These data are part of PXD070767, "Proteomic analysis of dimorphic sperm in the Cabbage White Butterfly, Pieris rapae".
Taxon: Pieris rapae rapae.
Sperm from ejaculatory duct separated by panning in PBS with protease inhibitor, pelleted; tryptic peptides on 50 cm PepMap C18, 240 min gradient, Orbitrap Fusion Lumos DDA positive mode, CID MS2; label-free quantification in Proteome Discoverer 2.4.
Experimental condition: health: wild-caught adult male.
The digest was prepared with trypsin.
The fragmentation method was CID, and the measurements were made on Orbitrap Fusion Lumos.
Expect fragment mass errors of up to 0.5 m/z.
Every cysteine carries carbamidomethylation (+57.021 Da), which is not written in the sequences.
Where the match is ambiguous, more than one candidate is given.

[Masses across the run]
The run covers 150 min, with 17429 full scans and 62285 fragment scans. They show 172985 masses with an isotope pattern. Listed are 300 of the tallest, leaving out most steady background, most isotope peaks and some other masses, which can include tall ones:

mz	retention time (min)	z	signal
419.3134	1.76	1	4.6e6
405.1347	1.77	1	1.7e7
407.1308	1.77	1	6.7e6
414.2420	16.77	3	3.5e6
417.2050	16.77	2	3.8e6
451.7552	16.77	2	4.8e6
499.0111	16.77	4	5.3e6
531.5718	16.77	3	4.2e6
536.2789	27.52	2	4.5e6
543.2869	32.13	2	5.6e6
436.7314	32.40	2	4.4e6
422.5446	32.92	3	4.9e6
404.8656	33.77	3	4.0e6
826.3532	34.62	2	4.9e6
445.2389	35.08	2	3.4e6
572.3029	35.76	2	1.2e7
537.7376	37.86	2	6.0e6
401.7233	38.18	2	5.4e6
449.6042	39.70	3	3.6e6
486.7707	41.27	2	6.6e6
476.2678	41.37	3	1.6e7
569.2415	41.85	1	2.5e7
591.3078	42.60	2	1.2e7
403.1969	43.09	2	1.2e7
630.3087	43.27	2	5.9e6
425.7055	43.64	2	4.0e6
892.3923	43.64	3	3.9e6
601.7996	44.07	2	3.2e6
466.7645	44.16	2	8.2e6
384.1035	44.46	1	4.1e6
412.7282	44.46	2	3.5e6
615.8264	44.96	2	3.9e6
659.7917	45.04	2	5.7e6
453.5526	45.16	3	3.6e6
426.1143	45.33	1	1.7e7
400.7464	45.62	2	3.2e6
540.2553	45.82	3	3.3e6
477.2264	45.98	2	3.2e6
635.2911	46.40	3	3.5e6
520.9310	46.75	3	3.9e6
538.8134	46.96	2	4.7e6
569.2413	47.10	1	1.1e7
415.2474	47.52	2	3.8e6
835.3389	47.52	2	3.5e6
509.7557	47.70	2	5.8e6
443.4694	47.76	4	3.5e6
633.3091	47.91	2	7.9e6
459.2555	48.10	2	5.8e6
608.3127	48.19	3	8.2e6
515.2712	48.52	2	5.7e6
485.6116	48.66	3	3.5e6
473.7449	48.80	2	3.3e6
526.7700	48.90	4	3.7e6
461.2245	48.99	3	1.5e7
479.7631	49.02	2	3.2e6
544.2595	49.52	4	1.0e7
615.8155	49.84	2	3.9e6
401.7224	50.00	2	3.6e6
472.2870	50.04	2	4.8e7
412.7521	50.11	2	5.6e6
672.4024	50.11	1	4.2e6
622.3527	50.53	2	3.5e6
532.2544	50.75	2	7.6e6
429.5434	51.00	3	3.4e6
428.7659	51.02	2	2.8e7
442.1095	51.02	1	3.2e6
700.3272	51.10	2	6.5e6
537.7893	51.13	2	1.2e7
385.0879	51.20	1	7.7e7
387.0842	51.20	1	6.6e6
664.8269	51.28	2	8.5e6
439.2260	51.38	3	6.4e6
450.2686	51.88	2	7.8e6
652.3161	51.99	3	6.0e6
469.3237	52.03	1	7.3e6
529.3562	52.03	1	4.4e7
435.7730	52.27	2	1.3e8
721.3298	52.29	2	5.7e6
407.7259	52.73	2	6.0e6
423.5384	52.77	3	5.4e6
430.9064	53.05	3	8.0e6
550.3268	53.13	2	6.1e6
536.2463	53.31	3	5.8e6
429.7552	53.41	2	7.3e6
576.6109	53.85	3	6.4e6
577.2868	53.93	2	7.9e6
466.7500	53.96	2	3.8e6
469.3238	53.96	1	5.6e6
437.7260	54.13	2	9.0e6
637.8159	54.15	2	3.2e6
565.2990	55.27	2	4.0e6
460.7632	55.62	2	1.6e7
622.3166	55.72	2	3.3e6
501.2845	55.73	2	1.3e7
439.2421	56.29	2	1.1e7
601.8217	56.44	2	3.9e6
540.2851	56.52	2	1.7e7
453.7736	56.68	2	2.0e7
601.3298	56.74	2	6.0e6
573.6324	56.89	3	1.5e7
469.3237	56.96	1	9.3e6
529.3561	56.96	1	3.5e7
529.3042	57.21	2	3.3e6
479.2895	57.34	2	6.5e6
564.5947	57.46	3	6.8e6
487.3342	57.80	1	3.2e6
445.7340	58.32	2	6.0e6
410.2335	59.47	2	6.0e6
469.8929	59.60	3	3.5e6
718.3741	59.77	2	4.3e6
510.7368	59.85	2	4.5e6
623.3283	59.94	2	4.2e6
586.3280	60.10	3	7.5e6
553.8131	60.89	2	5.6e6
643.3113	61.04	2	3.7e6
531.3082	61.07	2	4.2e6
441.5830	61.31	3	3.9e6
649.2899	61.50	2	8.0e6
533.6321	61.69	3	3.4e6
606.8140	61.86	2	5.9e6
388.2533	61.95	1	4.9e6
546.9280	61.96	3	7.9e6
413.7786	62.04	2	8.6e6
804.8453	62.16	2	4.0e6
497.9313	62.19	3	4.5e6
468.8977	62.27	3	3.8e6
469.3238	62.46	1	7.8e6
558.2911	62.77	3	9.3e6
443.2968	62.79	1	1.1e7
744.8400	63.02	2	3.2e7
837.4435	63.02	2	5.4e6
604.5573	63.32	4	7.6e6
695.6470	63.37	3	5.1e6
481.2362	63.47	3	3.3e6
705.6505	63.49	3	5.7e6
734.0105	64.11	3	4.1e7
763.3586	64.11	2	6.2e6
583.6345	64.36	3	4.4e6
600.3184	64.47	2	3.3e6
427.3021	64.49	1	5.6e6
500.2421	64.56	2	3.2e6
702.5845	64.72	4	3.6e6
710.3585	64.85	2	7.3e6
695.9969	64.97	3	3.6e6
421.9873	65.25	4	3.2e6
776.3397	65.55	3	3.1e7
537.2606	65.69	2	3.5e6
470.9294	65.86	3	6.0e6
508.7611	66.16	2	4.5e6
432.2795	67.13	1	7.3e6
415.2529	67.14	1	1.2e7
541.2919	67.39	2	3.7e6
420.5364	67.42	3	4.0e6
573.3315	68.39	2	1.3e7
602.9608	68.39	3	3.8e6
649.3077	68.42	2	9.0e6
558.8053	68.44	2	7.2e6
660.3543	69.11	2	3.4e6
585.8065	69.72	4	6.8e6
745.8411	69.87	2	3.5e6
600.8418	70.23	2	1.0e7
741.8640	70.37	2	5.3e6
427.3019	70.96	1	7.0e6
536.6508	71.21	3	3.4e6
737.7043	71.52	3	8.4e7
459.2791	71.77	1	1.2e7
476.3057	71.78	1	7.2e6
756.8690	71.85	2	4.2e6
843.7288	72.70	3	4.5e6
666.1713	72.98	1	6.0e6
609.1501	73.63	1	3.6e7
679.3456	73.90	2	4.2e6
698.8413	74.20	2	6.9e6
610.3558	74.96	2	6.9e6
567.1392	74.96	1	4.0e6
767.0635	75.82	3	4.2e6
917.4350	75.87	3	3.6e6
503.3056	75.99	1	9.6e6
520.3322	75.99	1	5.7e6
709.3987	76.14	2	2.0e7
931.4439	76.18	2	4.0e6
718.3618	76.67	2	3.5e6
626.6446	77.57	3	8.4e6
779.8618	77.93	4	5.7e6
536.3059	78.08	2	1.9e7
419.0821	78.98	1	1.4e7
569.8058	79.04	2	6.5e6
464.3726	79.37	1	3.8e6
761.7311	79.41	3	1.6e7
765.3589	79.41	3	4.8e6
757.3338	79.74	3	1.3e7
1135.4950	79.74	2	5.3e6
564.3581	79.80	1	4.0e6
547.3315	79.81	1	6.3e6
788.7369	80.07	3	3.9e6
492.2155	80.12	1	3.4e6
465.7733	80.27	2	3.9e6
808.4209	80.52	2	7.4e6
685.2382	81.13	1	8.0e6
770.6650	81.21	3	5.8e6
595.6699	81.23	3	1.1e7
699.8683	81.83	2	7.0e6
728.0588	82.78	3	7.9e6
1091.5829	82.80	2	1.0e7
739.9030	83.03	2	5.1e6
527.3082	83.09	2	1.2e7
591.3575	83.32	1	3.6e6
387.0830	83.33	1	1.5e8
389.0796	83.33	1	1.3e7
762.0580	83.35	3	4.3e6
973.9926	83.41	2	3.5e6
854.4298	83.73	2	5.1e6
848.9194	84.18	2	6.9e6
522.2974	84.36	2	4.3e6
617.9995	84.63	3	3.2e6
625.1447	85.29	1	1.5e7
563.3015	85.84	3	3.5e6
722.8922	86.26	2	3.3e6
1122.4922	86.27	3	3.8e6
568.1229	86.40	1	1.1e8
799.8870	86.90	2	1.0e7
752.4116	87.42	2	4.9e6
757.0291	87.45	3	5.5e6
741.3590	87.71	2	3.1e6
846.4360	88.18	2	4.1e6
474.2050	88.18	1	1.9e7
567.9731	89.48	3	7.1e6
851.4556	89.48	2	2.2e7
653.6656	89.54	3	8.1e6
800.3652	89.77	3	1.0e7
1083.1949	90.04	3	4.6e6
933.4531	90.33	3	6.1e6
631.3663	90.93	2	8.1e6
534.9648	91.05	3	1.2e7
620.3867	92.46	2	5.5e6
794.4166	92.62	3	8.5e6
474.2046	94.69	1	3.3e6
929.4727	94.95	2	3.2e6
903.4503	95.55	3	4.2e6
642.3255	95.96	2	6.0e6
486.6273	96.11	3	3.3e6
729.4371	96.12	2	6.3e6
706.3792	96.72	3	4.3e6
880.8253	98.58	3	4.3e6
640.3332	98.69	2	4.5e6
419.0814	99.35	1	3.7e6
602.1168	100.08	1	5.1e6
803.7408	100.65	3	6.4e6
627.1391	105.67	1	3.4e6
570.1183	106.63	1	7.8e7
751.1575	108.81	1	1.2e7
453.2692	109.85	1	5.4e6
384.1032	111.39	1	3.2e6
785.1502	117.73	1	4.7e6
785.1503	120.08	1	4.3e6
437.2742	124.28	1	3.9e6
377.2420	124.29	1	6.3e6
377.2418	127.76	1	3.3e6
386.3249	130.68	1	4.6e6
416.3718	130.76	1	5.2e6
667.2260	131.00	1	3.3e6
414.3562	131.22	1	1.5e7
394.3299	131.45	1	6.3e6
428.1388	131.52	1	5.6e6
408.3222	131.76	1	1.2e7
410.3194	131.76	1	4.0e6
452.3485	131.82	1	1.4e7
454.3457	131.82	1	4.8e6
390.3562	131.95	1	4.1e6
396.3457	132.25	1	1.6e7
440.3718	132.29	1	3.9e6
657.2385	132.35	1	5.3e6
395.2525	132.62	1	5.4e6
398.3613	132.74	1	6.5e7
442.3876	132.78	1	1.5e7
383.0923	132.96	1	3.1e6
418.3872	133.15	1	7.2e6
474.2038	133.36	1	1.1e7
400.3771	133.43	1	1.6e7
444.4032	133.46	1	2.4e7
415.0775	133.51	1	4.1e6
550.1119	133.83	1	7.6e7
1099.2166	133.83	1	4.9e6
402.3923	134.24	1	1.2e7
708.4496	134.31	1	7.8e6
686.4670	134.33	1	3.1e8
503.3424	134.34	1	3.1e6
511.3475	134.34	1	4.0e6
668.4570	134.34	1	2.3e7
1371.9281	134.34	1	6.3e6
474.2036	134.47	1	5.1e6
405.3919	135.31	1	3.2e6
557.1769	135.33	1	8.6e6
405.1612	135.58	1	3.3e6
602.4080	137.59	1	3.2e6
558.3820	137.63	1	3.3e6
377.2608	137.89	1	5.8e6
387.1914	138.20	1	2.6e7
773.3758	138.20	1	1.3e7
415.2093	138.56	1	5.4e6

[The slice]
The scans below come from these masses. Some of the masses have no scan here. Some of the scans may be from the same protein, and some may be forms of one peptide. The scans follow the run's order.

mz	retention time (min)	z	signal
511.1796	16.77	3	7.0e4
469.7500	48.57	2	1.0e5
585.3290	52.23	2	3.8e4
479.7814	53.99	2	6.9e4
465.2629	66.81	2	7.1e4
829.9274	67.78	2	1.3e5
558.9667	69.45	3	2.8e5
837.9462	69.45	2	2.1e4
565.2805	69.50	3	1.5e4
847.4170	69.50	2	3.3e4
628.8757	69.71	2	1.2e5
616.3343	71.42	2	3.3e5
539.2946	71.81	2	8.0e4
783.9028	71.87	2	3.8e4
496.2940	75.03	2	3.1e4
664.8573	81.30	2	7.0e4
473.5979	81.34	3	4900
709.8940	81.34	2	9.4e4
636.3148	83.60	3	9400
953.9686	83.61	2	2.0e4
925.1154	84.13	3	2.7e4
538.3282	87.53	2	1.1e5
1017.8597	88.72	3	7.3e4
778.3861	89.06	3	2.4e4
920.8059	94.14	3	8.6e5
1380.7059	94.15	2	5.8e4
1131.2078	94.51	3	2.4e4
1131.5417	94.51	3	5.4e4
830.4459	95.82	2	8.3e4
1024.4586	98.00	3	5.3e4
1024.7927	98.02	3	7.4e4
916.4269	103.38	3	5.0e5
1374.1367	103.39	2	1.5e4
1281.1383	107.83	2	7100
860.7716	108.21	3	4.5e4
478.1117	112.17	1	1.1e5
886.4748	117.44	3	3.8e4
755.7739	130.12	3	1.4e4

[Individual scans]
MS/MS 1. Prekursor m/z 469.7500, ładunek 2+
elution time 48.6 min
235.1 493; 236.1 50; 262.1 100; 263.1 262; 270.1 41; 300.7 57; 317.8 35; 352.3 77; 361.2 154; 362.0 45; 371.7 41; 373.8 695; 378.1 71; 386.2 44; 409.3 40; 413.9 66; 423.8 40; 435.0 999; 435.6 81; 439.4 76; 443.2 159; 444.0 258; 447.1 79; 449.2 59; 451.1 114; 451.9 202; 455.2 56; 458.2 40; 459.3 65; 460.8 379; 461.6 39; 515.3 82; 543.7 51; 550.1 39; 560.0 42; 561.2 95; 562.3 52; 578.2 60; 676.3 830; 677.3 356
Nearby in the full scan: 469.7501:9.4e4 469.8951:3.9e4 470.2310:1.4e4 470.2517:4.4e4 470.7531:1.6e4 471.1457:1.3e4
Matched peaks: 262.1 [y2], 361.2 [y3], 561.2 [y5], 676.3 [y6], 263.1 [b2], 378.1 [b3], 578.2 [b5], 447.1 [b4-H2O], 235.1 [a2], 460.8 [prec-H2O^2], 362.0 [y3 iso1]
Peptide: YVDSLVSR
Est. probability: 95%
Not ruled out: none
From: Dynein beta chain, ciliary-like (PIBRA_LOCUS8274, A0A9P0XD60, Pieris brassicae)

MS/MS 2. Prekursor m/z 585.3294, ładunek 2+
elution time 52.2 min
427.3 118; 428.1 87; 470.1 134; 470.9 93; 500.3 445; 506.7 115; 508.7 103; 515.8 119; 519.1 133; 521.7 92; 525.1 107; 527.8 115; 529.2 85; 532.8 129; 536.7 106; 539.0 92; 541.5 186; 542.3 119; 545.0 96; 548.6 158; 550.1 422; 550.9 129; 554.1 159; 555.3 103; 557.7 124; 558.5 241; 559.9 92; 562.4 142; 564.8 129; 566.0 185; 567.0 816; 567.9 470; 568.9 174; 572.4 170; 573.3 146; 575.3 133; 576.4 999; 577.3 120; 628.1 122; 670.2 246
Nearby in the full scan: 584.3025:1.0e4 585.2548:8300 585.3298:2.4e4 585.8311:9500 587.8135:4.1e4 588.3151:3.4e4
Matched peaks: 670.2 [y6], 550.1 [y10^2], 500.3 [y9^2 or b5], 576.4 [prec-H2O^2]
Peptide: AVTDLQNPAIK
Est. probability: 90%
Not ruled out: none
From: Dynein beta chain, ciliary-like (PIBRA_LOCUS8274, A0A9P0XD60, Pieris brassicae)

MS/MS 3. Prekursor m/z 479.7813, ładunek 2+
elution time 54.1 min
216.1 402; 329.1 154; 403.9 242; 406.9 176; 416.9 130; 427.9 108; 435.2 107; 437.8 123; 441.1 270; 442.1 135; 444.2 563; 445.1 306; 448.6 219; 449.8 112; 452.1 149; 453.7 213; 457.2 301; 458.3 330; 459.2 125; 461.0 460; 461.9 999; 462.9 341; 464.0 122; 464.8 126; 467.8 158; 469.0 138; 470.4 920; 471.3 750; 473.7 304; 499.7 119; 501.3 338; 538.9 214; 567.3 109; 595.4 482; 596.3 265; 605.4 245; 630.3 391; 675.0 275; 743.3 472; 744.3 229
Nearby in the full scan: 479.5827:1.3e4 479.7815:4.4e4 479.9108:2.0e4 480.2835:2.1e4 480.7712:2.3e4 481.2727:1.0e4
Matched peaks: 444.2 [y4], 501.3 [y5], 630.3 [y6], 743.3 [y7], 216.1 [b2], 329.1 [b3], 458.3 [b4], 441.1 [b4-NH3], 470.4 [prec-H2O^2], 459.2 [b4 iso1], 744.3 [y7 iso1]
Peptide: TNIEGAIIK
Est. probability: 98%
Not ruled out: none
From: Dynein beta chain, ciliary-like (PIBRA_LOCUS8274, A0A9P0XD60, Pieris brassicae)

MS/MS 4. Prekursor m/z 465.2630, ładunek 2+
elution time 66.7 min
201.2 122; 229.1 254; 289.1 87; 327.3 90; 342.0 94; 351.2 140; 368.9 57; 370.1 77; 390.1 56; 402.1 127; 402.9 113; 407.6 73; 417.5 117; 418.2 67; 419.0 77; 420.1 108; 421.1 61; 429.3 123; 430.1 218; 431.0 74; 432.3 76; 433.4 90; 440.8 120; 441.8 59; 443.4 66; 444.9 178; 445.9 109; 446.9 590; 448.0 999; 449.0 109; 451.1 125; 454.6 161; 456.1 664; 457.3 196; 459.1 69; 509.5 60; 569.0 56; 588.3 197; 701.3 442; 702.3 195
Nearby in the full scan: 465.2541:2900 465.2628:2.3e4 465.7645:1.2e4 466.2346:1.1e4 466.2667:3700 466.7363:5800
Matched peaks: 289.1 [y2], 402.1 [y3], 588.3 [y4], 701.3 [y5], 351.2 [y5^2], 229.1 [b2], 342.0 [b3], 456.1 [prec-H2O^2], 702.3 [y5 iso1]
Peptide: VELWLNR
Est. probability: 80%
Not ruled out: VEIWLNR - 10%
From: Dynein beta chain, ciliary-like (PIBRA_LOCUS8274, A0A9P0XD60, Pieris brassicae)

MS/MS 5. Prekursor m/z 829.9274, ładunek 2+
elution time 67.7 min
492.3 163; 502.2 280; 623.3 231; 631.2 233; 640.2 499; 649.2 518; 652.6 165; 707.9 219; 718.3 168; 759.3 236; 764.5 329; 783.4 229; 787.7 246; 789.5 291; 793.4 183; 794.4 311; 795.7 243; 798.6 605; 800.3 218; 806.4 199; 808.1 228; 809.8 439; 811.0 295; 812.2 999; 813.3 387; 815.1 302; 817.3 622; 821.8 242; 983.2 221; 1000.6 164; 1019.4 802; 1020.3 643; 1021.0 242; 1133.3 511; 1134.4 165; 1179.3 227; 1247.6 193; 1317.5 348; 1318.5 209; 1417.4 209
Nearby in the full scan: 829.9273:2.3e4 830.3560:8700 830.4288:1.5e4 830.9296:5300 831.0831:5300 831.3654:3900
Matched peaks: 808.1 [y7], 1019.4 [y9], 1133.3 [y10], 1317.5 [y12], 640.2 [b6], 1179.3 [b11], 623.3 [b6-NH3], 1020.3 [y9 iso1], 1134.4 [y10 iso1], 1318.5 [y12 iso1]
Peptide: NQVALNPNNTIFDAK
Est. probability: 90%
Not ruled out: none
From: Heat shock 70 kDa protein cognate 4 (HSC70, A0A060AEV4, Pieris rapae)

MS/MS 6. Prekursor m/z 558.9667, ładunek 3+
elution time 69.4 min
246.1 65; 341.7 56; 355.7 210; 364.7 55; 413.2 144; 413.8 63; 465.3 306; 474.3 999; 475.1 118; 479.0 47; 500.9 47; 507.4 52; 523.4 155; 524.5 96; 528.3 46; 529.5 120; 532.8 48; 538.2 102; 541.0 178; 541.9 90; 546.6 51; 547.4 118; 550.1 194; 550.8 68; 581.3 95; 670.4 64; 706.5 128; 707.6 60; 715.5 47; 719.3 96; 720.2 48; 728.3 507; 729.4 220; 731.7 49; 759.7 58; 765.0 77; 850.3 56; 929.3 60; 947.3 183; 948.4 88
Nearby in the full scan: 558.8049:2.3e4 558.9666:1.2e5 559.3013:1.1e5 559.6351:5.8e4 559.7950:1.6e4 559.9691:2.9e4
Matched peaks: 246.1 [y2], 719.3 [y6], 850.3 [y7], 947.3 [y8], 474.3 [y8^2], 759.7 [y13^2], 581.3 [b5], 728.3 [b6], 364.7 [b6^2], 413.2 [b7^2], 529.5 [b9^2], 715.5 [b12^2], 765.0 [b13^2], 929.3 [y8-H2O], 465.3 [y8-H2O^2], 706.5 [b12-H2O^2], 720.2 [y6 iso1], 729.4 [b6 iso1], 948.4 [y8 iso1]
Peptide: RPLITFPMTQEDVK
Est. probability: 99%
Not ruled out: none
From: Uncharacterized protein (PMACD_LOCUS476, A0A821LBG2, Pieris macdunnoughi)

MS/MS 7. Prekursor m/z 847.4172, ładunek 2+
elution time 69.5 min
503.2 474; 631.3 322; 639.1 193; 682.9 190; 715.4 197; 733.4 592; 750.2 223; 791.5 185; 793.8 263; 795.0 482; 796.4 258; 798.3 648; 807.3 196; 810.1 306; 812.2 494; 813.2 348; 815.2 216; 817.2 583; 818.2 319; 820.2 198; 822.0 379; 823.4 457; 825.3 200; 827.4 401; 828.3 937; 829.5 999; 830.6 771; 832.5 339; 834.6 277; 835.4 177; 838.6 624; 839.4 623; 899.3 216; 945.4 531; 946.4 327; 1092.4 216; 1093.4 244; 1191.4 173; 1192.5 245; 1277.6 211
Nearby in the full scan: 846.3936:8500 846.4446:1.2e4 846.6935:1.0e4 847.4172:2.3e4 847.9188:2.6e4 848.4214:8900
Matched peaks: 503.2 [y4], 631.3 [y5], 817.2 [y6], 945.4 [y7], 1092.4 [y8], 1277.6 [y10], 682.9 [y11^2], 733.4 [y12^2], 1191.4 [b10], 838.6 [prec-H2O^2], 818.2 [y6 iso1], 946.4 [y7 iso1]
Peptide: VETSNAFQWQSQLR
Est. probability: 99%
Not ruled out: none
From: Dynein beta chain, ciliary-like (PIBRA_LOCUS8274, A0A9P0XD60, Pieris brassicae)

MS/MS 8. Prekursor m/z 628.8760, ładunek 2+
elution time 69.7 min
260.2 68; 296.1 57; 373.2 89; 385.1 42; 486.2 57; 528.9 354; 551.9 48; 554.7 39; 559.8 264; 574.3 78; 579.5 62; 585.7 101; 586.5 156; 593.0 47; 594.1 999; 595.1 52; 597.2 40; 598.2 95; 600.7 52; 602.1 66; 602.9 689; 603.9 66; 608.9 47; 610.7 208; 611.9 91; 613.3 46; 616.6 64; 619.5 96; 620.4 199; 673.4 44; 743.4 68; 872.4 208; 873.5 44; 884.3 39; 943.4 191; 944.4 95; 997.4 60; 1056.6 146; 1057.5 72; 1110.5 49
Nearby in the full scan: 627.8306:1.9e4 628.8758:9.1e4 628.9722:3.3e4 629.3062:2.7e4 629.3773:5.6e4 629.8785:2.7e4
Matched peaks: 260.2 [y2], 373.2 [y3], 486.2 [y4], 743.4 [y6], 872.4 [y7], 943.4 [y8], 1056.6 [y9], 528.9 [y9^2], 579.5 [y10^2], 385.1 [b4], 884.3 [b8], 997.4 [b9], 1110.5 [b10], 598.2 [y5-NH3], 296.1 [b3-H2O], 873.5 [y7 iso1], 944.4 [y8 iso1], 1057.5 [y9 iso1]
Peptide: VTLAEQEIILK
Est. probability: 99%
Not ruled out: none
From: Dynein beta chain, ciliary-like (PIBRA_LOCUS8274, A0A9P0XD60, Pieris brassicae)

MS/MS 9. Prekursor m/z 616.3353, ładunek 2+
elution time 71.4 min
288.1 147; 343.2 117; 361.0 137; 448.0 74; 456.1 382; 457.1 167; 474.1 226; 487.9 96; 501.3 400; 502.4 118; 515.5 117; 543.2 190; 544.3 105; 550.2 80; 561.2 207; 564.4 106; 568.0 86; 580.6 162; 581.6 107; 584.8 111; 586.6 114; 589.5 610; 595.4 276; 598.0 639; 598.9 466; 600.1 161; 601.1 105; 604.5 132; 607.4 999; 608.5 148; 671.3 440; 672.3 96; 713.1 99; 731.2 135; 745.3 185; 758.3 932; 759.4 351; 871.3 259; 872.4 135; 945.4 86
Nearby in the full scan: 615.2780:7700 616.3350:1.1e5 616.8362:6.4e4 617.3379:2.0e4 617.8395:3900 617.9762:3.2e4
Matched peaks: 288.1 [y2], 501.3 [y4], 671.3 [y6], 758.3 [y7], 871.3 [y8], 515.5 [y10^2], 361.0 [b4], 474.1 [b5], 561.2 [b6], 731.2 [b8], 456.1 [b5-H2O], 543.2 [b6-H2O], 607.4 [prec-H2O^2], 502.4 [y4 iso1], 672.3 [y6 iso1], 759.4 [y7 iso1], 872.4 [y8 iso1]
Peptide: DSGTISGLNVLR
Est. probability: 99%
Not ruled out: none
From: Heat shock 70 kDa protein cognate 4 (HSC70, A0A060AEV4, Pieris rapae)

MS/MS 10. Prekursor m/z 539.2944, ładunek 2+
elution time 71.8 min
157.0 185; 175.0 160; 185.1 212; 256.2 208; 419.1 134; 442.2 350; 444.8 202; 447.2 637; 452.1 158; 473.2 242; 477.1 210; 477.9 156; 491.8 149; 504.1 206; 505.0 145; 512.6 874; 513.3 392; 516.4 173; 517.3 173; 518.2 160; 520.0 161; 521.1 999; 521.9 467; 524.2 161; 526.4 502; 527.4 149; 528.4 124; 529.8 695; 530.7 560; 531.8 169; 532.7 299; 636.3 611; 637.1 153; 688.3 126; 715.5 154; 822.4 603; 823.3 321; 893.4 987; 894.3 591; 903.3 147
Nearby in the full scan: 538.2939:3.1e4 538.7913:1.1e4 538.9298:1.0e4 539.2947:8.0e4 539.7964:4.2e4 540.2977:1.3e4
Matched peaks: 175.0 [y1], 473.2 [y4], 636.3 [y5], 822.4 [y6], 893.4 [y7], 447.2 [y7^2], 185.1 [b2], 256.2 [b3], 442.2 [b4], 903.3 [b8], 157.0 [a2 or y1-H2O], 637.1 [y5 iso1], 823.3 [y6 iso1], 894.3 [y7 iso1]
Peptide: AIAWYNAIR
Est. probability: 99%
Not ruled out: none
From: Dynein beta chain, ciliary-like (PIBRA_LOCUS8274, A0A9P0XD60, Pieris brassicae)

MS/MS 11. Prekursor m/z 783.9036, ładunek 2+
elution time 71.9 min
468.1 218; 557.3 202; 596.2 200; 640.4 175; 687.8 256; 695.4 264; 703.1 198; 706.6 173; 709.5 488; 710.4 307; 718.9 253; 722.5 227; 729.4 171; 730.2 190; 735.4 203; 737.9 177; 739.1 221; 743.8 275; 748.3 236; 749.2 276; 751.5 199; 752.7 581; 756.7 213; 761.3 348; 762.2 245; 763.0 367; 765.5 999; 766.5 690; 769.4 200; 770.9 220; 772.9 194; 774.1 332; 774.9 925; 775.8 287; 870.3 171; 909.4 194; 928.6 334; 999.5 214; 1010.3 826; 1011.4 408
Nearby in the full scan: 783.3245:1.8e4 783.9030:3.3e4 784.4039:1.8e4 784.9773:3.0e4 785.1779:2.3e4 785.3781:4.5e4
Matched peaks: 468.1 [y4], 596.2 [y5], 695.4 [y6], 909.4 [y8], 1010.3 [y9], 557.3 [b5], 774.9 [prec-H2O^2], 1011.4 [y9 iso1]
Peptide: IENSITDVVQYASK
Est. probability: 90%
Not ruled out: none
From: Dynein beta chain, ciliary-like (PIBRA_LOCUS8274, A0A9P0XD60, Pieris brassicae)

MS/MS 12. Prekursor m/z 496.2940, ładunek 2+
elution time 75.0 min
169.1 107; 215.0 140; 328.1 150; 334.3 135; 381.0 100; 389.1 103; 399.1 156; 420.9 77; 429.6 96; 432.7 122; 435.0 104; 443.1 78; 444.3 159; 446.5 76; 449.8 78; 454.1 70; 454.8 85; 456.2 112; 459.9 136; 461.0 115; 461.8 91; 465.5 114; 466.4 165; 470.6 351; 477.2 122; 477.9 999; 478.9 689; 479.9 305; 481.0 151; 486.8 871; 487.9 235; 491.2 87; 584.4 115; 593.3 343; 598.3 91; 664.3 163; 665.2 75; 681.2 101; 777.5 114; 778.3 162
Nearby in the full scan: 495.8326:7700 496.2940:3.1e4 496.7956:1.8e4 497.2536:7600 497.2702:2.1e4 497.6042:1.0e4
Matched peaks: 593.3 [y5], 664.3 [y6], 777.5 [y7], 389.1 [y7^2], 446.5 [y8^2], 215.0 [b2], 328.1 [b3], 399.1 [b4], 456.2 [b5], 486.8 [prec-H2O^2], 665.2 [y6 iso1]
Peptide: VDLAGLYIK
Est. probability: 99%
Not ruled out: none
From: Dynein beta chain, ciliary-like (PIBRA_LOCUS8274, A0A9P0XD60, Pieris brassicae)

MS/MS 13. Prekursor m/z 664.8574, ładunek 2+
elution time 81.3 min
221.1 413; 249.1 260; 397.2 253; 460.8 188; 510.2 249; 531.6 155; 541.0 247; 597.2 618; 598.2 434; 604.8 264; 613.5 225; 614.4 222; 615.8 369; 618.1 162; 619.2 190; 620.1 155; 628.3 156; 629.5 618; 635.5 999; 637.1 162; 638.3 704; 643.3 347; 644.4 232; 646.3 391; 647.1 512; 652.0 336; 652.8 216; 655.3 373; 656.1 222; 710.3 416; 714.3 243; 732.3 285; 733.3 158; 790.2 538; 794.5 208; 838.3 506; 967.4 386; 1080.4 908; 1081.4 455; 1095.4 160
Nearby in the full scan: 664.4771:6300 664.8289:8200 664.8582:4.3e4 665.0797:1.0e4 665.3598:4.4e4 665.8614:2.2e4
Matched peaks: 397.2 [y3], 510.2 [y4], 597.2 [y5], 710.3 [y6], 838.3 [y7], 967.4 [y8], 1080.4 [y9], 541.0 [y9^2], 249.1 [b2], 619.2 [b5], 732.3 [b6], 1095.4 [b9], 714.3 [b6-H2O], 221.1 [a2], 733.3 [b6 iso1], 1081.4 [y9 iso1]
Peptide: TFLEQISLYSK
Est. probability: 99%
Not ruled out: none
From: Dynein beta chain, ciliary-like (PIBRA_LOCUS8274, A0A9P0XD60, Pieris brassicae)

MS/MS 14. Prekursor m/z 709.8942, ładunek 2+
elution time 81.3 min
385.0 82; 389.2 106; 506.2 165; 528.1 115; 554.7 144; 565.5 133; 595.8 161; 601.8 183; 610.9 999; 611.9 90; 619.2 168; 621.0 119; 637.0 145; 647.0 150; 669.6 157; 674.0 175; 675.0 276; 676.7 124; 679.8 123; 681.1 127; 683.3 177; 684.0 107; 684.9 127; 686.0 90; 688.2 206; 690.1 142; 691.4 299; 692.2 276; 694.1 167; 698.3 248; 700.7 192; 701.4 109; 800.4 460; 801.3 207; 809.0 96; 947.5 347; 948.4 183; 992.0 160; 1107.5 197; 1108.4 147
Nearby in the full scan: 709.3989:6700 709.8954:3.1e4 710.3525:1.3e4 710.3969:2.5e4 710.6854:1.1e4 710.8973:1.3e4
Matched peaks: 389.2 [y3], 800.4 [y8], 947.5 [y9], 1107.5 [y10], 610.9 [y11^2], 619.2 [b5], 688.2 [b6-H2O], 700.7 [prec-H2O^2], 801.3 [y8 iso1], 948.4 [y9 iso1], 1108.4 [y10 iso1]
Peptide: VVLCFSPVGATLR
Est. probability: 90%
Not ruled out: none
From: Dynein beta chain, ciliary-like (PIBRA_LOCUS8274, A0A9P0XD60, Pieris brassicae)

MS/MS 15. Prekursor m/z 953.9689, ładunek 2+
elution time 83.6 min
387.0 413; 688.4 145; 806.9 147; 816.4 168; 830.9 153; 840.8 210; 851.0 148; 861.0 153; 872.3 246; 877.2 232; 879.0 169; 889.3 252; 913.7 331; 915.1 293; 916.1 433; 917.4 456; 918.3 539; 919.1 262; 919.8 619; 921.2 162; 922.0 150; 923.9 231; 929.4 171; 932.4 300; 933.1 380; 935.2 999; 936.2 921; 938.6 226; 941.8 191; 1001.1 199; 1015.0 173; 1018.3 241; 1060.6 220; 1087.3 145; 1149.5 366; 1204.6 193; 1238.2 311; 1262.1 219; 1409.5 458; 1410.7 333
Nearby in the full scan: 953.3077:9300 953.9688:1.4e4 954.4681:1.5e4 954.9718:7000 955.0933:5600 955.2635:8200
Matched peaks: 917.4 [y8], 1018.3 [y9], 1149.5 [y10], 1409.5 [y12], 840.8 [y15^2], 889.3 [b8], 872.3 [b8-NH3], 1087.3 [b10-H2O], 1410.7 [y12 iso1]
Peptide: NIGNVFLMTDAQVAEER
Est. probability: 90%
Not ruled out: none
From: Dynein beta chain, ciliary-like (PIBRA_LOCUS8274, A0A9P0XD60, Pieris brassicae)

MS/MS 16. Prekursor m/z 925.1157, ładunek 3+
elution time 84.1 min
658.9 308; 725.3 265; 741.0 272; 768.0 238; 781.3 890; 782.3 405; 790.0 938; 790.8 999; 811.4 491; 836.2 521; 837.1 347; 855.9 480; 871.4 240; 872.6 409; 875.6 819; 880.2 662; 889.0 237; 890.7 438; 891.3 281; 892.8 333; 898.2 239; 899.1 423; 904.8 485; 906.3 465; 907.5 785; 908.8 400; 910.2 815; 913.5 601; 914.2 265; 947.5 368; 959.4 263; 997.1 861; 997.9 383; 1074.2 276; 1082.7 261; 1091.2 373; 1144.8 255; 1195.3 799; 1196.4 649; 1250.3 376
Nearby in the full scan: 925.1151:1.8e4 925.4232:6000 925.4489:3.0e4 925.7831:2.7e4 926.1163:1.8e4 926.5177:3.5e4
Matched peaks: 781.3 [y7], 880.2 [y8], 790.0 [y14^2], 959.4 [y17^2], 1195.3 [b10], 890.7 [b15^2], 947.5 [b16^2], 997.1 [b17^2], 1091.2 [b19^2], 741.0 [b6 or y13^2], 782.3 [y7 iso1], 1196.4 [b10 iso1]
Peptide: VEHFDLDPEIPLQSCLVSTSETTR
Est. probability: 90%
Not ruled out: none
From: a variant or close relative of Dynein beta chain, ciliary-like (PIBRA_LOCUS8274, A0A9P0XD60, Pieris brassicae)

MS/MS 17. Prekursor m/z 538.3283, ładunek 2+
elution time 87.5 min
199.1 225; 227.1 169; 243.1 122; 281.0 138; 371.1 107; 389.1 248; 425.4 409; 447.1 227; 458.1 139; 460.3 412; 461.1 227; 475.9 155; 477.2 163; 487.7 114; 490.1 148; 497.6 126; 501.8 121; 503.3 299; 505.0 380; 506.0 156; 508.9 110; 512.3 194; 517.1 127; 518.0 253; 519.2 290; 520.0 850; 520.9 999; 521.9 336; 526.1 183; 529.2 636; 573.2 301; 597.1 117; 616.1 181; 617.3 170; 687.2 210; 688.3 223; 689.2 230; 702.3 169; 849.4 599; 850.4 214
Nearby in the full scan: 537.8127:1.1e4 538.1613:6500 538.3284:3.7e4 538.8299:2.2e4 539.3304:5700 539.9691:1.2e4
Matched peaks: 389.1 [y3], 460.3 [y4], 573.2 [y5], 702.3 [y6], 849.4 [y7], 425.4 [y7^2], 227.1 [b2], 503.3 [b4], 616.1 [b5], 687.2 [b6], 371.1 [y3-H2O], 199.1 [a2], 529.2 [prec-H2O^2], 850.4 [y7 iso1]
Peptide: LLFEIATLR
Est. probability: 99%
Not ruled out: none
From: Dynein beta chain, ciliary-like (PIBRA_LOCUS8274, A0A9P0XD60, Pieris brassicae)

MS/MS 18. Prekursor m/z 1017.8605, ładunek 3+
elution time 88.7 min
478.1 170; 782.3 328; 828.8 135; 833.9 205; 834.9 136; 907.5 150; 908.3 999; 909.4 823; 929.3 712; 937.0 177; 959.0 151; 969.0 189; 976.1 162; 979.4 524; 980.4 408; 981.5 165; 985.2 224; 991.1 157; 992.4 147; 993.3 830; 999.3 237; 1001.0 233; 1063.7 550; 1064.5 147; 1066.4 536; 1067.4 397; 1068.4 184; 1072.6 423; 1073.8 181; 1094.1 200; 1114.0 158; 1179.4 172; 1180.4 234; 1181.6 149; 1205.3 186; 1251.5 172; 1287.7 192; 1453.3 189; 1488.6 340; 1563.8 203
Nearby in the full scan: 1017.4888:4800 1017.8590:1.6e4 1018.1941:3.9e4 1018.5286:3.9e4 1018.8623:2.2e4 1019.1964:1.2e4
Matched peaks: 478.1 [y4], 908.3 [y8], 979.4 [y9], 1066.4 [y10], 1179.4 [y11], 1563.8 [y15], 782.3 [y15^2], 969.0 [y19^2], 1488.6 [b13], 937.0 [b17^2], 993.3 [b18^2], 1072.6 [b20^2], 1287.7 [b24^2], 1453.3 [b27^2], 1205.3 [b23-H2O^2], 980.4 [y9 iso1], 1067.4 [y10 iso1]
Peptide: YKINQQILDGSLDPSEAISAPSVFPYAK
Est. probability: 90%
Not ruled out: none
From: Uncharacterized protein (PMACD_LOCUS476, A0A821LBG2, Pieris macdunnoughi)

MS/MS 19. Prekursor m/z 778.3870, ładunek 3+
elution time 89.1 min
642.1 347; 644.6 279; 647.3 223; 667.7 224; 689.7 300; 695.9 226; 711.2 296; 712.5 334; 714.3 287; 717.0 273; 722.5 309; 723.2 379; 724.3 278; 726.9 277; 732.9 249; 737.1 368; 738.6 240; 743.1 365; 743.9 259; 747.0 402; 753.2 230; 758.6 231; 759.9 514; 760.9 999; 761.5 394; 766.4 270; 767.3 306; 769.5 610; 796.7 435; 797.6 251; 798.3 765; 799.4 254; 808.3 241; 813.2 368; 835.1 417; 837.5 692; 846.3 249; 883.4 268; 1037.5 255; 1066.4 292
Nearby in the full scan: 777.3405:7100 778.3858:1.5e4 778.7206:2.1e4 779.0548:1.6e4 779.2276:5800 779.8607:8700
Matched peaks: 642.1 [y5], 798.3 [y7], 767.3 [b8], 796.7 [b16^2], 846.3 [b17^2], 723.2 [y6-H2O], 837.5 [b17-H2O^2], 799.4 [y7 iso1]
Peptide: TPAVGIDLGTTYSCVGVFQYGK
Est. probability: 60%
Not ruled out: none of these - 40%
From: Heat shock 70 kDa protein cognate 4 (HSC70, A0A060AEV4, Pieris rapae), if the peptide is right

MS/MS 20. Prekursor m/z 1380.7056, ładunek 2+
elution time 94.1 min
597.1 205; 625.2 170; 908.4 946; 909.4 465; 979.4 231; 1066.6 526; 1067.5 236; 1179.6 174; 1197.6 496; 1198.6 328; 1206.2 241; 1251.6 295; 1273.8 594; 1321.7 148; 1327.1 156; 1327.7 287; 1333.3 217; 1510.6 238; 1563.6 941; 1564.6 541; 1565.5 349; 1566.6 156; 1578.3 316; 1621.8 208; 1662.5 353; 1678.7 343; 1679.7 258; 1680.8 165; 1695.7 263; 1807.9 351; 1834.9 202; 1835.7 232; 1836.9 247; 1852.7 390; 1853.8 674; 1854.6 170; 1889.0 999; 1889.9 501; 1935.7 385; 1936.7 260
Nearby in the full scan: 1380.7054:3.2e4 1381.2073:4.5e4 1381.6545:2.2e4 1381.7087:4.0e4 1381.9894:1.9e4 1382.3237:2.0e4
Compared with scan 18, this peptide measures about 291.16 Da lighter. Shared peaks include scan 18's y8, y9, y10, y11 and y15. Shifted by that mass: that scan's b13 to 1197.6 (b11 here).
Matched peaks: 625.2 [y5], 908.4 [y8], 979.4 [y9], 1066.6 [y10], 1179.6 [y11], 1563.6 [y15], 1678.7 [y16], 1935.7 [y19], 597.1 [b5], 1197.6 [b11], 1510.6 [b14], 1852.7 [b18], 1834.9 [b18-H2O], 909.4 [y8 iso1], 1067.5 [y10 iso1], 1198.6 [b11 iso1], 1564.6 [y15 iso1], 1679.7 [y16 iso1], 1835.7 [b18-H2O iso1], 1936.7 [y19 iso1]
Peptide: INQQILDGSLDPSEAISAPSVFPYAK
Est. probability: 90%
Not ruled out: none
From: Uncharacterized protein (PMACD_LOCUS476, A0A821LBG2, Pieris macdunnoughi)

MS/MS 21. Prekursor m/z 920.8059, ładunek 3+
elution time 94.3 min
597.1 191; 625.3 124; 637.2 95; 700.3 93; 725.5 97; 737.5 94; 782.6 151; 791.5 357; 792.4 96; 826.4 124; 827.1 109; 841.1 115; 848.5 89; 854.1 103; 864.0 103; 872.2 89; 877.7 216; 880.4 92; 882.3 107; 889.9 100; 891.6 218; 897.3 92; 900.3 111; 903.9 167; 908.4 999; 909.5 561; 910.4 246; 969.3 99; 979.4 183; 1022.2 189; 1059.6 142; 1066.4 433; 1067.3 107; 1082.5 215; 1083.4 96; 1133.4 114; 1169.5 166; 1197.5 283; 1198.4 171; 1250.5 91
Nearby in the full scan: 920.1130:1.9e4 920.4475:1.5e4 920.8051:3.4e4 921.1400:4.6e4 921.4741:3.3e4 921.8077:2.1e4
The same neutral mass as scan 20, in a different charge state and at about the same time. Shared peaks include scan 20's b11, y5, y8, y9 and y10.
Matched peaks: 625.3 [y5], 908.4 [y8], 979.4 [y9], 1066.4 [y10], 1250.5 [y12], 882.3 [b8], 969.3 [b9], 1197.5 [b11], 791.5 [b15^2], 891.6 [b17^2], 1059.6 [b21-H2O^2], 1169.5 [a11], 782.6 [y15^2 or b15-H2O^2], 1082.5 [b10 or y21^2], 909.5 [y8 iso1], 1067.3 [y10 iso1], 1198.4 [b11 iso1]
Peptide: INQQILDGSLDPSEAISAPSVFPYAK
Est. probability: 90%
Not ruled out: none
From: Uncharacterized protein (PMACD_LOCUS476, A0A821LBG2, Pieris macdunnoughi)

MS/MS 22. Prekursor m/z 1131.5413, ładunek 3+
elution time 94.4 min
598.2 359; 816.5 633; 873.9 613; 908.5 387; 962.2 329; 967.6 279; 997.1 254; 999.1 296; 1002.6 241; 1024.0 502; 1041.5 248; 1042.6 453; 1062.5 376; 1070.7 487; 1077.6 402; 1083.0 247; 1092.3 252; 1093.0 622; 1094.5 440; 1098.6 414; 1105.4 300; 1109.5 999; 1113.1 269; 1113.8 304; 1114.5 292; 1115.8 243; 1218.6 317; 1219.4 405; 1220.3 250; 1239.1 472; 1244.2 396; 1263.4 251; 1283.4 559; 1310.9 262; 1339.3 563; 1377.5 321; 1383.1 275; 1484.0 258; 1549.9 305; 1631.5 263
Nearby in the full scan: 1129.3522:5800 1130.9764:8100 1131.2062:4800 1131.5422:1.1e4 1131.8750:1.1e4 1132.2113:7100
Matched peaks: 816.5 [y7], 1263.4 [y11], 873.9 [y16^2], 1024.0 [y19^2], 1218.6 [y22^2], 1339.3 [y24^2], 598.2 [b5-H2O]
Peptide: EVCNLVIQQCTNSVDPASIFQGDADEQLIK at M+1
Est. probability: 30%
Not ruled out: none of these - 70%
From: Dynein beta chain, ciliary-like (PIBRA_LOCUS8274, A0A9P0XD60, Pieris brassicae), if the peptide is right

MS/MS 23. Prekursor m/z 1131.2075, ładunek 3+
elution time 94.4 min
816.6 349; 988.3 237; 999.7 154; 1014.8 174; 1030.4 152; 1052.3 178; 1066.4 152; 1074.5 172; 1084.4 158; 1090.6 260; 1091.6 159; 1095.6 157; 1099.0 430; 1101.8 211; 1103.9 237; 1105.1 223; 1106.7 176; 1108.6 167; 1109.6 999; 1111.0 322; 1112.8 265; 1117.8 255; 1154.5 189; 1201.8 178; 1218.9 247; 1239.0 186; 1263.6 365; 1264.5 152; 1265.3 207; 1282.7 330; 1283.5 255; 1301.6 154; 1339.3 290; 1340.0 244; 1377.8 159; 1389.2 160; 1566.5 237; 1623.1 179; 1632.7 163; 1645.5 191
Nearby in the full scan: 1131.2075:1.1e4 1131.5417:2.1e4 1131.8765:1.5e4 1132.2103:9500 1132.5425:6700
Matched peaks: 988.3 [y9], 1263.6 [y11], 816.6 [y15^2], 1074.5 [y20^2], 1154.5 [y21^2], 1218.9 [y22^2], 1282.7 [y23^2], 1339.3 [y24^2], 1084.4 [b9], 1645.5 [b14], 1566.5 [b28^2], 1066.4 [b9-H2O], 1264.5 [y11 iso1]
Peptide: EVCNLVIQQCTNSVDPASIFQGDADEQLIK
Est. probability: 90%
Not ruled out: none
From: Dynein beta chain, ciliary-like (PIBRA_LOCUS8274, A0A9P0XD60, Pieris brassicae)

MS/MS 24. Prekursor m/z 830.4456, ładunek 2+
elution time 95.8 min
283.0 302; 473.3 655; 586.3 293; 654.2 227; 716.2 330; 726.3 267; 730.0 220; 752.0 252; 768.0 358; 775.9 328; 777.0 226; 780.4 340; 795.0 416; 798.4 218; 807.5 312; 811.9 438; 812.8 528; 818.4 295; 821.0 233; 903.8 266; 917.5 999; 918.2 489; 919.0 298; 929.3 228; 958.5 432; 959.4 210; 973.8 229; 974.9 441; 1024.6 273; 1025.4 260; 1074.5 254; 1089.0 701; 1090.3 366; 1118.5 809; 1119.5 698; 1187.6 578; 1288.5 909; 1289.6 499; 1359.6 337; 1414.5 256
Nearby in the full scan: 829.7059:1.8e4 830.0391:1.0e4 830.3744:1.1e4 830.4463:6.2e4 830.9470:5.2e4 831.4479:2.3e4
Matched peaks: 473.3 [y4], 586.3 [y5], 958.5 [y8], 1118.5 [y9], 1288.5 [y11], 1359.6 [y12], 716.2 [y13^2], 1074.5 [b11], 1187.6 [b12], 1414.5 [b14], 283.0 [b4-H2O], 959.4 [y8 iso1], 1119.5 [y9 iso1], 1289.6 [y11 iso1]
Peptide: SAAAAGLCSWVINIVK
Est. probability: 99%
Not ruled out: none
From: a variant or close relative of Dynein beta chain, ciliary-like (PIBRA_LOCUS8274, A0A9P0XD60, Pieris brassicae)

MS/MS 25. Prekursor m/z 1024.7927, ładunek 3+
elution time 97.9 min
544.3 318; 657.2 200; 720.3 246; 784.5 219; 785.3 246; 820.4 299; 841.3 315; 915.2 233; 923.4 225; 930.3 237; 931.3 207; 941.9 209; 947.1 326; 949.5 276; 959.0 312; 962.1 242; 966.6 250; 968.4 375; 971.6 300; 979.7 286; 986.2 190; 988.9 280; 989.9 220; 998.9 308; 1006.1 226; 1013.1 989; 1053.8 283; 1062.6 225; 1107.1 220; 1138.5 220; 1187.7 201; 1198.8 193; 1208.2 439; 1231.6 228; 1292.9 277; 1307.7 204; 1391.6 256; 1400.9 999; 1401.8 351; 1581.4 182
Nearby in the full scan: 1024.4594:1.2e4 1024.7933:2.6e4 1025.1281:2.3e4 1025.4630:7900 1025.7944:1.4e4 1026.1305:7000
Matched peaks: 544.3 [y5], 657.2 [y6], 820.4 [y7], 949.5 [y8], 720.3 [b6], 785.3 [b13^2], 841.3 [b14^2], 1208.2 [b19^2], 1292.9 [b21^2], 1400.9 [b23^2], 971.6 [b16-H2O^2], 1391.6 [b23-H2O^2]
Peptide: LNNCFANICDAQFLYDYEYLGNTPR at M+1
Est. probability: 90%
Not ruled out: none
From: Dynein beta chain, ciliary-like (PIBRA_LOCUS8274, A0A9P0XD60, Pieris brassicae)

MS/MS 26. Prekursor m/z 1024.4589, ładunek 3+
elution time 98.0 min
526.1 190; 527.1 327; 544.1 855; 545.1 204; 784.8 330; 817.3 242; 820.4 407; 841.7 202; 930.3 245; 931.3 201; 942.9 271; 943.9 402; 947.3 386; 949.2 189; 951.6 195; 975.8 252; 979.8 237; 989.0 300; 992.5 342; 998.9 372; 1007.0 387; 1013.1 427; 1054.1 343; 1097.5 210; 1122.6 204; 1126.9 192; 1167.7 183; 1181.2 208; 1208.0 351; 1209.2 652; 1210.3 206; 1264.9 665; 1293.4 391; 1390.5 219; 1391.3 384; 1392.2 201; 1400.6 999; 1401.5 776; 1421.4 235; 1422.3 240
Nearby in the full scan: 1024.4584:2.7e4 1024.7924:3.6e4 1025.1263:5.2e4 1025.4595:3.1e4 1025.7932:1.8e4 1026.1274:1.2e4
Matched peaks: 544.1 [y5], 820.4 [y7], 949.2 [y8], 1390.5 [y11], 1422.3 [y23^2], 947.3 [b8], 1293.4 [b11], 1421.4 [b12], 784.8 [b13^2], 841.7 [b14^2], 1126.9 [b18^2], 1208.0 [b19^2], 1264.9 [b20^2], 1400.6 [b23^2], 526.1 [y5-H2O], 930.3 [b8-NH3], 545.1 [y5 iso1]
Peptide: LNNCFANICDAQFLYDYEYLGNTPR
Est. probability: 90%
Not ruled out: none
From: Dynein beta chain, ciliary-like (PIBRA_LOCUS8274, A0A9P0XD60, Pieris brassicae)

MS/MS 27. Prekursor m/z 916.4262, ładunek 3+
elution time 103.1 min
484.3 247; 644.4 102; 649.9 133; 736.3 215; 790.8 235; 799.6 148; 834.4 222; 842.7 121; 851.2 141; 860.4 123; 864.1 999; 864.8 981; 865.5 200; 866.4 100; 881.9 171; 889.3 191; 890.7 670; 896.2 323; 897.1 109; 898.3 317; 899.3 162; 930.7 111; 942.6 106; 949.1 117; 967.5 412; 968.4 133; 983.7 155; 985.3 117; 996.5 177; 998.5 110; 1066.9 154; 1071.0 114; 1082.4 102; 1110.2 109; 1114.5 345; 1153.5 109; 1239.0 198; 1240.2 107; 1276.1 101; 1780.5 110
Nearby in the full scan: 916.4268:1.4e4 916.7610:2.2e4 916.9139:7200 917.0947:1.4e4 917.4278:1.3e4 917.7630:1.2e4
Matched peaks: 484.3 [y4], 644.4 [y5], 967.5 [y8], 998.5 [y20^2], 1114.5 [y22^2], 834.4 [b17^2], 1780.5 [b18], 1239.0 [b24^2], 881.9 [b18-H2O^2 or y18-H2O^2], 890.7 [b18^2 or y18^2], 968.4 [y8 iso1]
Peptide: (ac)-ASCCACTNAAGGSTANALPLICLVPR
Est. probability: 60%
Not ruled out: none of these - 40%
From: Uncharacterized protein (PMACD_LOCUS476, A0A821LBG2, Pieris macdunnoughi), if the peptide is right

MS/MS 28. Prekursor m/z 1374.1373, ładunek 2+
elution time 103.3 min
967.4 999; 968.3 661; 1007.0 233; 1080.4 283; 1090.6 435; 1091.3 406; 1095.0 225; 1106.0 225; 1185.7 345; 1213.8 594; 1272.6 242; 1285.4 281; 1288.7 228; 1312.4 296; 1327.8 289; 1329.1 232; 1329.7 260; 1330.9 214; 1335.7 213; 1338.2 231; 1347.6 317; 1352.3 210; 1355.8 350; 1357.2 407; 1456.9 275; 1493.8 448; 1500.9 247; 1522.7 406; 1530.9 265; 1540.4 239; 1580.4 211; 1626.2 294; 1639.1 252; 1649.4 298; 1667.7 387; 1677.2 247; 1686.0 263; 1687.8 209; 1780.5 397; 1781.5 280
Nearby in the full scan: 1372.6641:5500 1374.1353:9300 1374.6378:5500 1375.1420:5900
Matched peaks: 967.4 [y8], 1080.4 [y9], 1667.7 [b17], 1780.5 [b18], 1091.3 [b10-H2O], 1649.4 [b17-H2O], 968.3 [y8 iso1], 1781.5 [b18 iso1]
Peptide: (ac)-ASCCACTNAAGGSTANALPLICLVPR
Est. probability: 60%
Not ruled out: none of these - 40%
From: Uncharacterized protein (PMACD_LOCUS476, A0A821LBG2, Pieris macdunnoughi), if the peptide is right

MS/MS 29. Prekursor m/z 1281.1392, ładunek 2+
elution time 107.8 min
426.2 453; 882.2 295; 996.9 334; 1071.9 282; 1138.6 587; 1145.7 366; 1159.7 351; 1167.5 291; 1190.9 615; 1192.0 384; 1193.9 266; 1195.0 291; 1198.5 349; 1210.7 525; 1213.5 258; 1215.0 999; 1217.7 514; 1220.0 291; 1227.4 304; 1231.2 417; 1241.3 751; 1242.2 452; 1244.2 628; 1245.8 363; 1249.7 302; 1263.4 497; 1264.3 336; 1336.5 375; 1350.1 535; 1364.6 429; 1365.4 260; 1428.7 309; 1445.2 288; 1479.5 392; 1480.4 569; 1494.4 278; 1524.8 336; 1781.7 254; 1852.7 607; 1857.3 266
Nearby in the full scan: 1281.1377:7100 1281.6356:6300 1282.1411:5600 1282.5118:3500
Matched peaks: 426.2 [y3], 1364.6 [y13], 1479.5 [y14], 882.2 [b8], 1781.7 [b17], 1852.7 [b18], 1365.4 [y13 iso1]
Peptide: INQQILDGSLDPSEAISAPSVFPY
Est. probability: 35%
Not ruled out: none of these - 65%
From: Uncharacterized protein (PMACD_LOCUS476, A0A821LBG2, Pieris macdunnoughi), if the peptide is right

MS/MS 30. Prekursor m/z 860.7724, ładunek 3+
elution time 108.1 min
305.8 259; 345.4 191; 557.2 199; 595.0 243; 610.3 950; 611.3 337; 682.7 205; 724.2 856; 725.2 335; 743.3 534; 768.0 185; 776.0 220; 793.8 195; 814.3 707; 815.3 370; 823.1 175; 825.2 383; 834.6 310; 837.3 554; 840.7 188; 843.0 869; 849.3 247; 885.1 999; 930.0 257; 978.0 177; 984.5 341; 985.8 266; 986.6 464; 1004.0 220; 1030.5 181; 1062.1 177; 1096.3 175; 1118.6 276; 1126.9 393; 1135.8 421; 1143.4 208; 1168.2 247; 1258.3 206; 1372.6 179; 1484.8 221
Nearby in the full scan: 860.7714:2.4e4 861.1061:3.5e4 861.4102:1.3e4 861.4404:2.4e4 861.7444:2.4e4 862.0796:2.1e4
Matched peaks: 345.4 [y3], 610.3 [y6], 305.8 [y6^2], 724.2 [y7], 1096.3 [y11], 776.0 [y15^2], 1062.1 [y21^2], 1135.8 [y22^2], 557.2 [b4], 1030.5 [b9], 1143.4 [b10], 1258.3 [b11], 1484.8 [b13], 743.3 [b13^2], 985.8 [b18^2], 1118.6 [b21^2], 1168.2 [b22^2], 834.6 [b15-H2O^2], 611.3 [y6 iso1], 725.2 [y7 iso1]
Peptide: FYFVSSADLLDILSNGNNPPAVAR
Est. probability: 90%
Not ruled out: none
From: Dynein beta chain, ciliary-like (PIBRA_LOCUS8274, A0A9P0XD60, Pieris brassicae)

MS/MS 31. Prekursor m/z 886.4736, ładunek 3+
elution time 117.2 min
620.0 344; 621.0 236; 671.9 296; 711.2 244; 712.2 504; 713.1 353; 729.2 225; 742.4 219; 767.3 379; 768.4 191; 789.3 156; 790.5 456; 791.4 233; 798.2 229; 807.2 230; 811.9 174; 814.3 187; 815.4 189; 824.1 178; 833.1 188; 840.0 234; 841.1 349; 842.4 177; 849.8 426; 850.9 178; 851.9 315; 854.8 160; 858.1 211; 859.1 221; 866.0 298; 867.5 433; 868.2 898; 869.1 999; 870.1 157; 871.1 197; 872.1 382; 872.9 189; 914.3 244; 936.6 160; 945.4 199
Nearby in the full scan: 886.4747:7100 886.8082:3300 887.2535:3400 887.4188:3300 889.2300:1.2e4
Matched peaks: 767.3 [y7], 914.3 [y8], 872.1 [b16^2], 815.4 [b15^2 or y22^3], 768.4 [y7 iso1]
Peptide: IVTDDRPVFMGLIGDLFPALDVPR at M+1
Est. probability: 35%
Not ruled out: none of these - 65%
From: Dynein beta chain, ciliary-like (PIBRA_LOCUS8274, A0A9P0XD60, Pieris brassicae), if the peptide is right

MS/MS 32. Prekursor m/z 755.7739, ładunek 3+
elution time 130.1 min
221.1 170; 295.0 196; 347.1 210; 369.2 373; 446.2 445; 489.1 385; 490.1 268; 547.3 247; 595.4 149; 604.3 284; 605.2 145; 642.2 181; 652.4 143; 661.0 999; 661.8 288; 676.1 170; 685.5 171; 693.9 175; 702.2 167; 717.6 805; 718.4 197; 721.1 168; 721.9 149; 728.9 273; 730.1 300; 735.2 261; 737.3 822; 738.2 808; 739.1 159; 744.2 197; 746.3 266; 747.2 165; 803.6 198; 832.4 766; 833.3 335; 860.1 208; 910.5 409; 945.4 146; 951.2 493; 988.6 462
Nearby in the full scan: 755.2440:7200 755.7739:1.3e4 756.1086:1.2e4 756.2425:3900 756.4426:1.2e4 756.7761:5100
Matched peaks: 347.1 [y3], 446.2 [y4], 547.3 [y5], 832.4 [y8], 945.4 [y9], 604.3 [b11^2], 661.0 [b12^2], 717.6 [b13^2], 746.3 [b14^2], 803.6 [b15^2], 860.1 [b16^2], 910.5 [b17^2], 988.6 [b19^2], 642.2 [y6-H2O], 595.4 [b11-H2O^2], 737.3 [b14-H2O^2], 951.2 [b18-H2O^2], 833.3 [y8 iso1]
Peptide: QITQLNALIVLLLGDLTVGDR
Est. probability: 90%
Not ruled out: none
From: a variant or close relative of Dynein beta chain, ciliary-like (PIBRA_LOCUS8274, A0A9P0XD60, Pieris brassicae)

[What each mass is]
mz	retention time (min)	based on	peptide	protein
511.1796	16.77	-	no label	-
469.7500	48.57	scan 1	YVDSLVSR	Dynein beta chain, ciliary-like (A0A9P0XD60)
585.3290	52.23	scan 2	AVTDLQNPAIK	Dynein beta chain, ciliary-like (A0A9P0XD60)
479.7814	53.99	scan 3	TNIEGAIIK	Dynein beta chain, ciliary-like (A0A9P0XD60)
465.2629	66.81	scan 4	VELWLNR (I or L uncertain)	Dynein beta chain, ciliary-like (A0A9P0XD60)
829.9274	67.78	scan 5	NQVALNPNNTIFDAK	HSC70
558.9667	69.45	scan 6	RPLITFPMTQEDVK	Uncharacterized protein (A0A821LBG2)
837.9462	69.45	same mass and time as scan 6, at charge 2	RPLITFPMTQEDVK	Uncharacterized protein (A0A821LBG2)
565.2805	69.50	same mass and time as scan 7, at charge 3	VETSNAFQWQSQLR	Dynein beta chain, ciliary-like (A0A9P0XD60)
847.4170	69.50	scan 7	VETSNAFQWQSQLR	Dynein beta chain, ciliary-like (A0A9P0XD60)
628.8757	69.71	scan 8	VTLAEQEIILK	Dynein beta chain, ciliary-like (A0A9P0XD60)
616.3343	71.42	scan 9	DSGTISGLNVLR	HSC70
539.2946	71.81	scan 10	AIAWYNAIR	Dynein beta chain, ciliary-like (A0A9P0XD60)
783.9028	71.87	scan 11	IENSITDVVQYASK	Dynein beta chain, ciliary-like (A0A9P0XD60)
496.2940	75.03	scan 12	VDLAGLYIK	Dynein beta chain, ciliary-like (A0A9P0XD60)
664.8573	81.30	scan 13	TFLEQISLYSK	Dynein beta chain, ciliary-like (A0A9P0XD60)
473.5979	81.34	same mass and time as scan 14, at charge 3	VVLCFSPVGATLR	Dynein beta chain, ciliary-like (A0A9P0XD60)
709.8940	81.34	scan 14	VVLCFSPVGATLR	Dynein beta chain, ciliary-like (A0A9P0XD60)
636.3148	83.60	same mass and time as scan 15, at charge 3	NIGNVFLMTDAQVAEER	Dynein beta chain, ciliary-like (A0A9P0XD60)
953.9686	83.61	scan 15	NIGNVFLMTDAQVAEER	Dynein beta chain, ciliary-like (A0A9P0XD60)
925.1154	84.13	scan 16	VEHFDLDPEIPLQSCLVSTSETTR	a variant or close relative of Dynein beta chain, ciliary-like (A0A9P0XD60)
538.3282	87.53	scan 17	LLFEIATLR	Dynein beta chain, ciliary-like (A0A9P0XD60)
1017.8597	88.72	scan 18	YKINQQILDGSLDPSEAISAPSVFPYAK	Uncharacterized protein (A0A821LBG2)
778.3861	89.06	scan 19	TPAVGIDLGTTYSCVGVFQYGK (uncertain)	HSC70, if the peptide is right
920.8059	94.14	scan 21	INQQILDGSLDPSEAISAPSVFPYAK	Uncharacterized protein (A0A821LBG2)
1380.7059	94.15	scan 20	INQQILDGSLDPSEAISAPSVFPYAK	Uncharacterized protein (A0A821LBG2)
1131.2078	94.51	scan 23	EVCNLVIQQCTNSVDPASIFQGDADEQLIK	Dynein beta chain, ciliary-like (A0A9P0XD60)
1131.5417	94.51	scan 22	EVCNLVIQQCTNSVDPASIFQGDADEQLIK at M+1 (only a guess)	Dynein beta chain, ciliary-like (A0A9P0XD60), if the peptide is right
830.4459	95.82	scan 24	SAAAAGLCSWVINIVK	a variant or close relative of Dynein beta chain, ciliary-like (A0A9P0XD60)
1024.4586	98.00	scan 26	LNNCFANICDAQFLYDYEYLGNTPR	Dynein beta chain, ciliary-like (A0A9P0XD60)
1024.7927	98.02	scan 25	LNNCFANICDAQFLYDYEYLGNTPR at M+1	Dynein beta chain, ciliary-like (A0A9P0XD60)
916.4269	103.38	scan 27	(ac)-ASCCACTNAAGGSTANALPLICLVPR (uncertain)	Uncharacterized protein (A0A821LBG2), if the peptide is right
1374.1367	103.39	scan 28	(ac)-ASCCACTNAAGGSTANALPLICLVPR (uncertain)	Uncharacterized protein (A0A821LBG2), if the peptide is right
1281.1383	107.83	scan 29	INQQILDGSLDPSEAISAPSVFPY (only a guess)	Uncharacterized protein (A0A821LBG2), if the peptide is right
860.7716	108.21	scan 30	FYFVSSADLLDILSNGNNPPAVAR	Dynein beta chain, ciliary-like (A0A9P0XD60)
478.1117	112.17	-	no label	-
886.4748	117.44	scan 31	IVTDDRPVFMGLIGDLFPALDVPR at M+1 (only a guess)	Dynein beta chain, ciliary-like (A0A9P0XD60), if the peptide is right
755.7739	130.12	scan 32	QITQLNALIVLLLGDLTVGDR	a variant or close relative of Dynein beta chain, ciliary-like (A0A9P0XD60)

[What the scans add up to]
- Scans 1, 2, 3, 4, 7, 8, 10, 11, 12, 13, 14, 15, 16, 17, 23, 24, 25, 26, 30 and 32: 19 peptides of Dynein beta chain, ciliary-like (PIBRA_LOCUS8274, A0A9P0XD60, Pieris brassicae) or of its close relatives. Scans 22 and 31 may belong here too.
- Scans 5 and 9: 2 peptides of Heat shock 70 kDa protein cognate 4 (HSC70, A0A060AEV4, Pieris rapae). These scans cover residues 58-72 and 161-172 of its 653 residues. Scan 19 may belong here too.
- Scans 6, 18, 20 and 21: 3 peptides of Uncharacterized protein (PMACD_LOCUS476, A0A821LBG2, Pieris macdunnoughi). These scans cover residues 77-90 and 98-125 of its 208 residues. Scans 27, 28 and 29 may belong here too.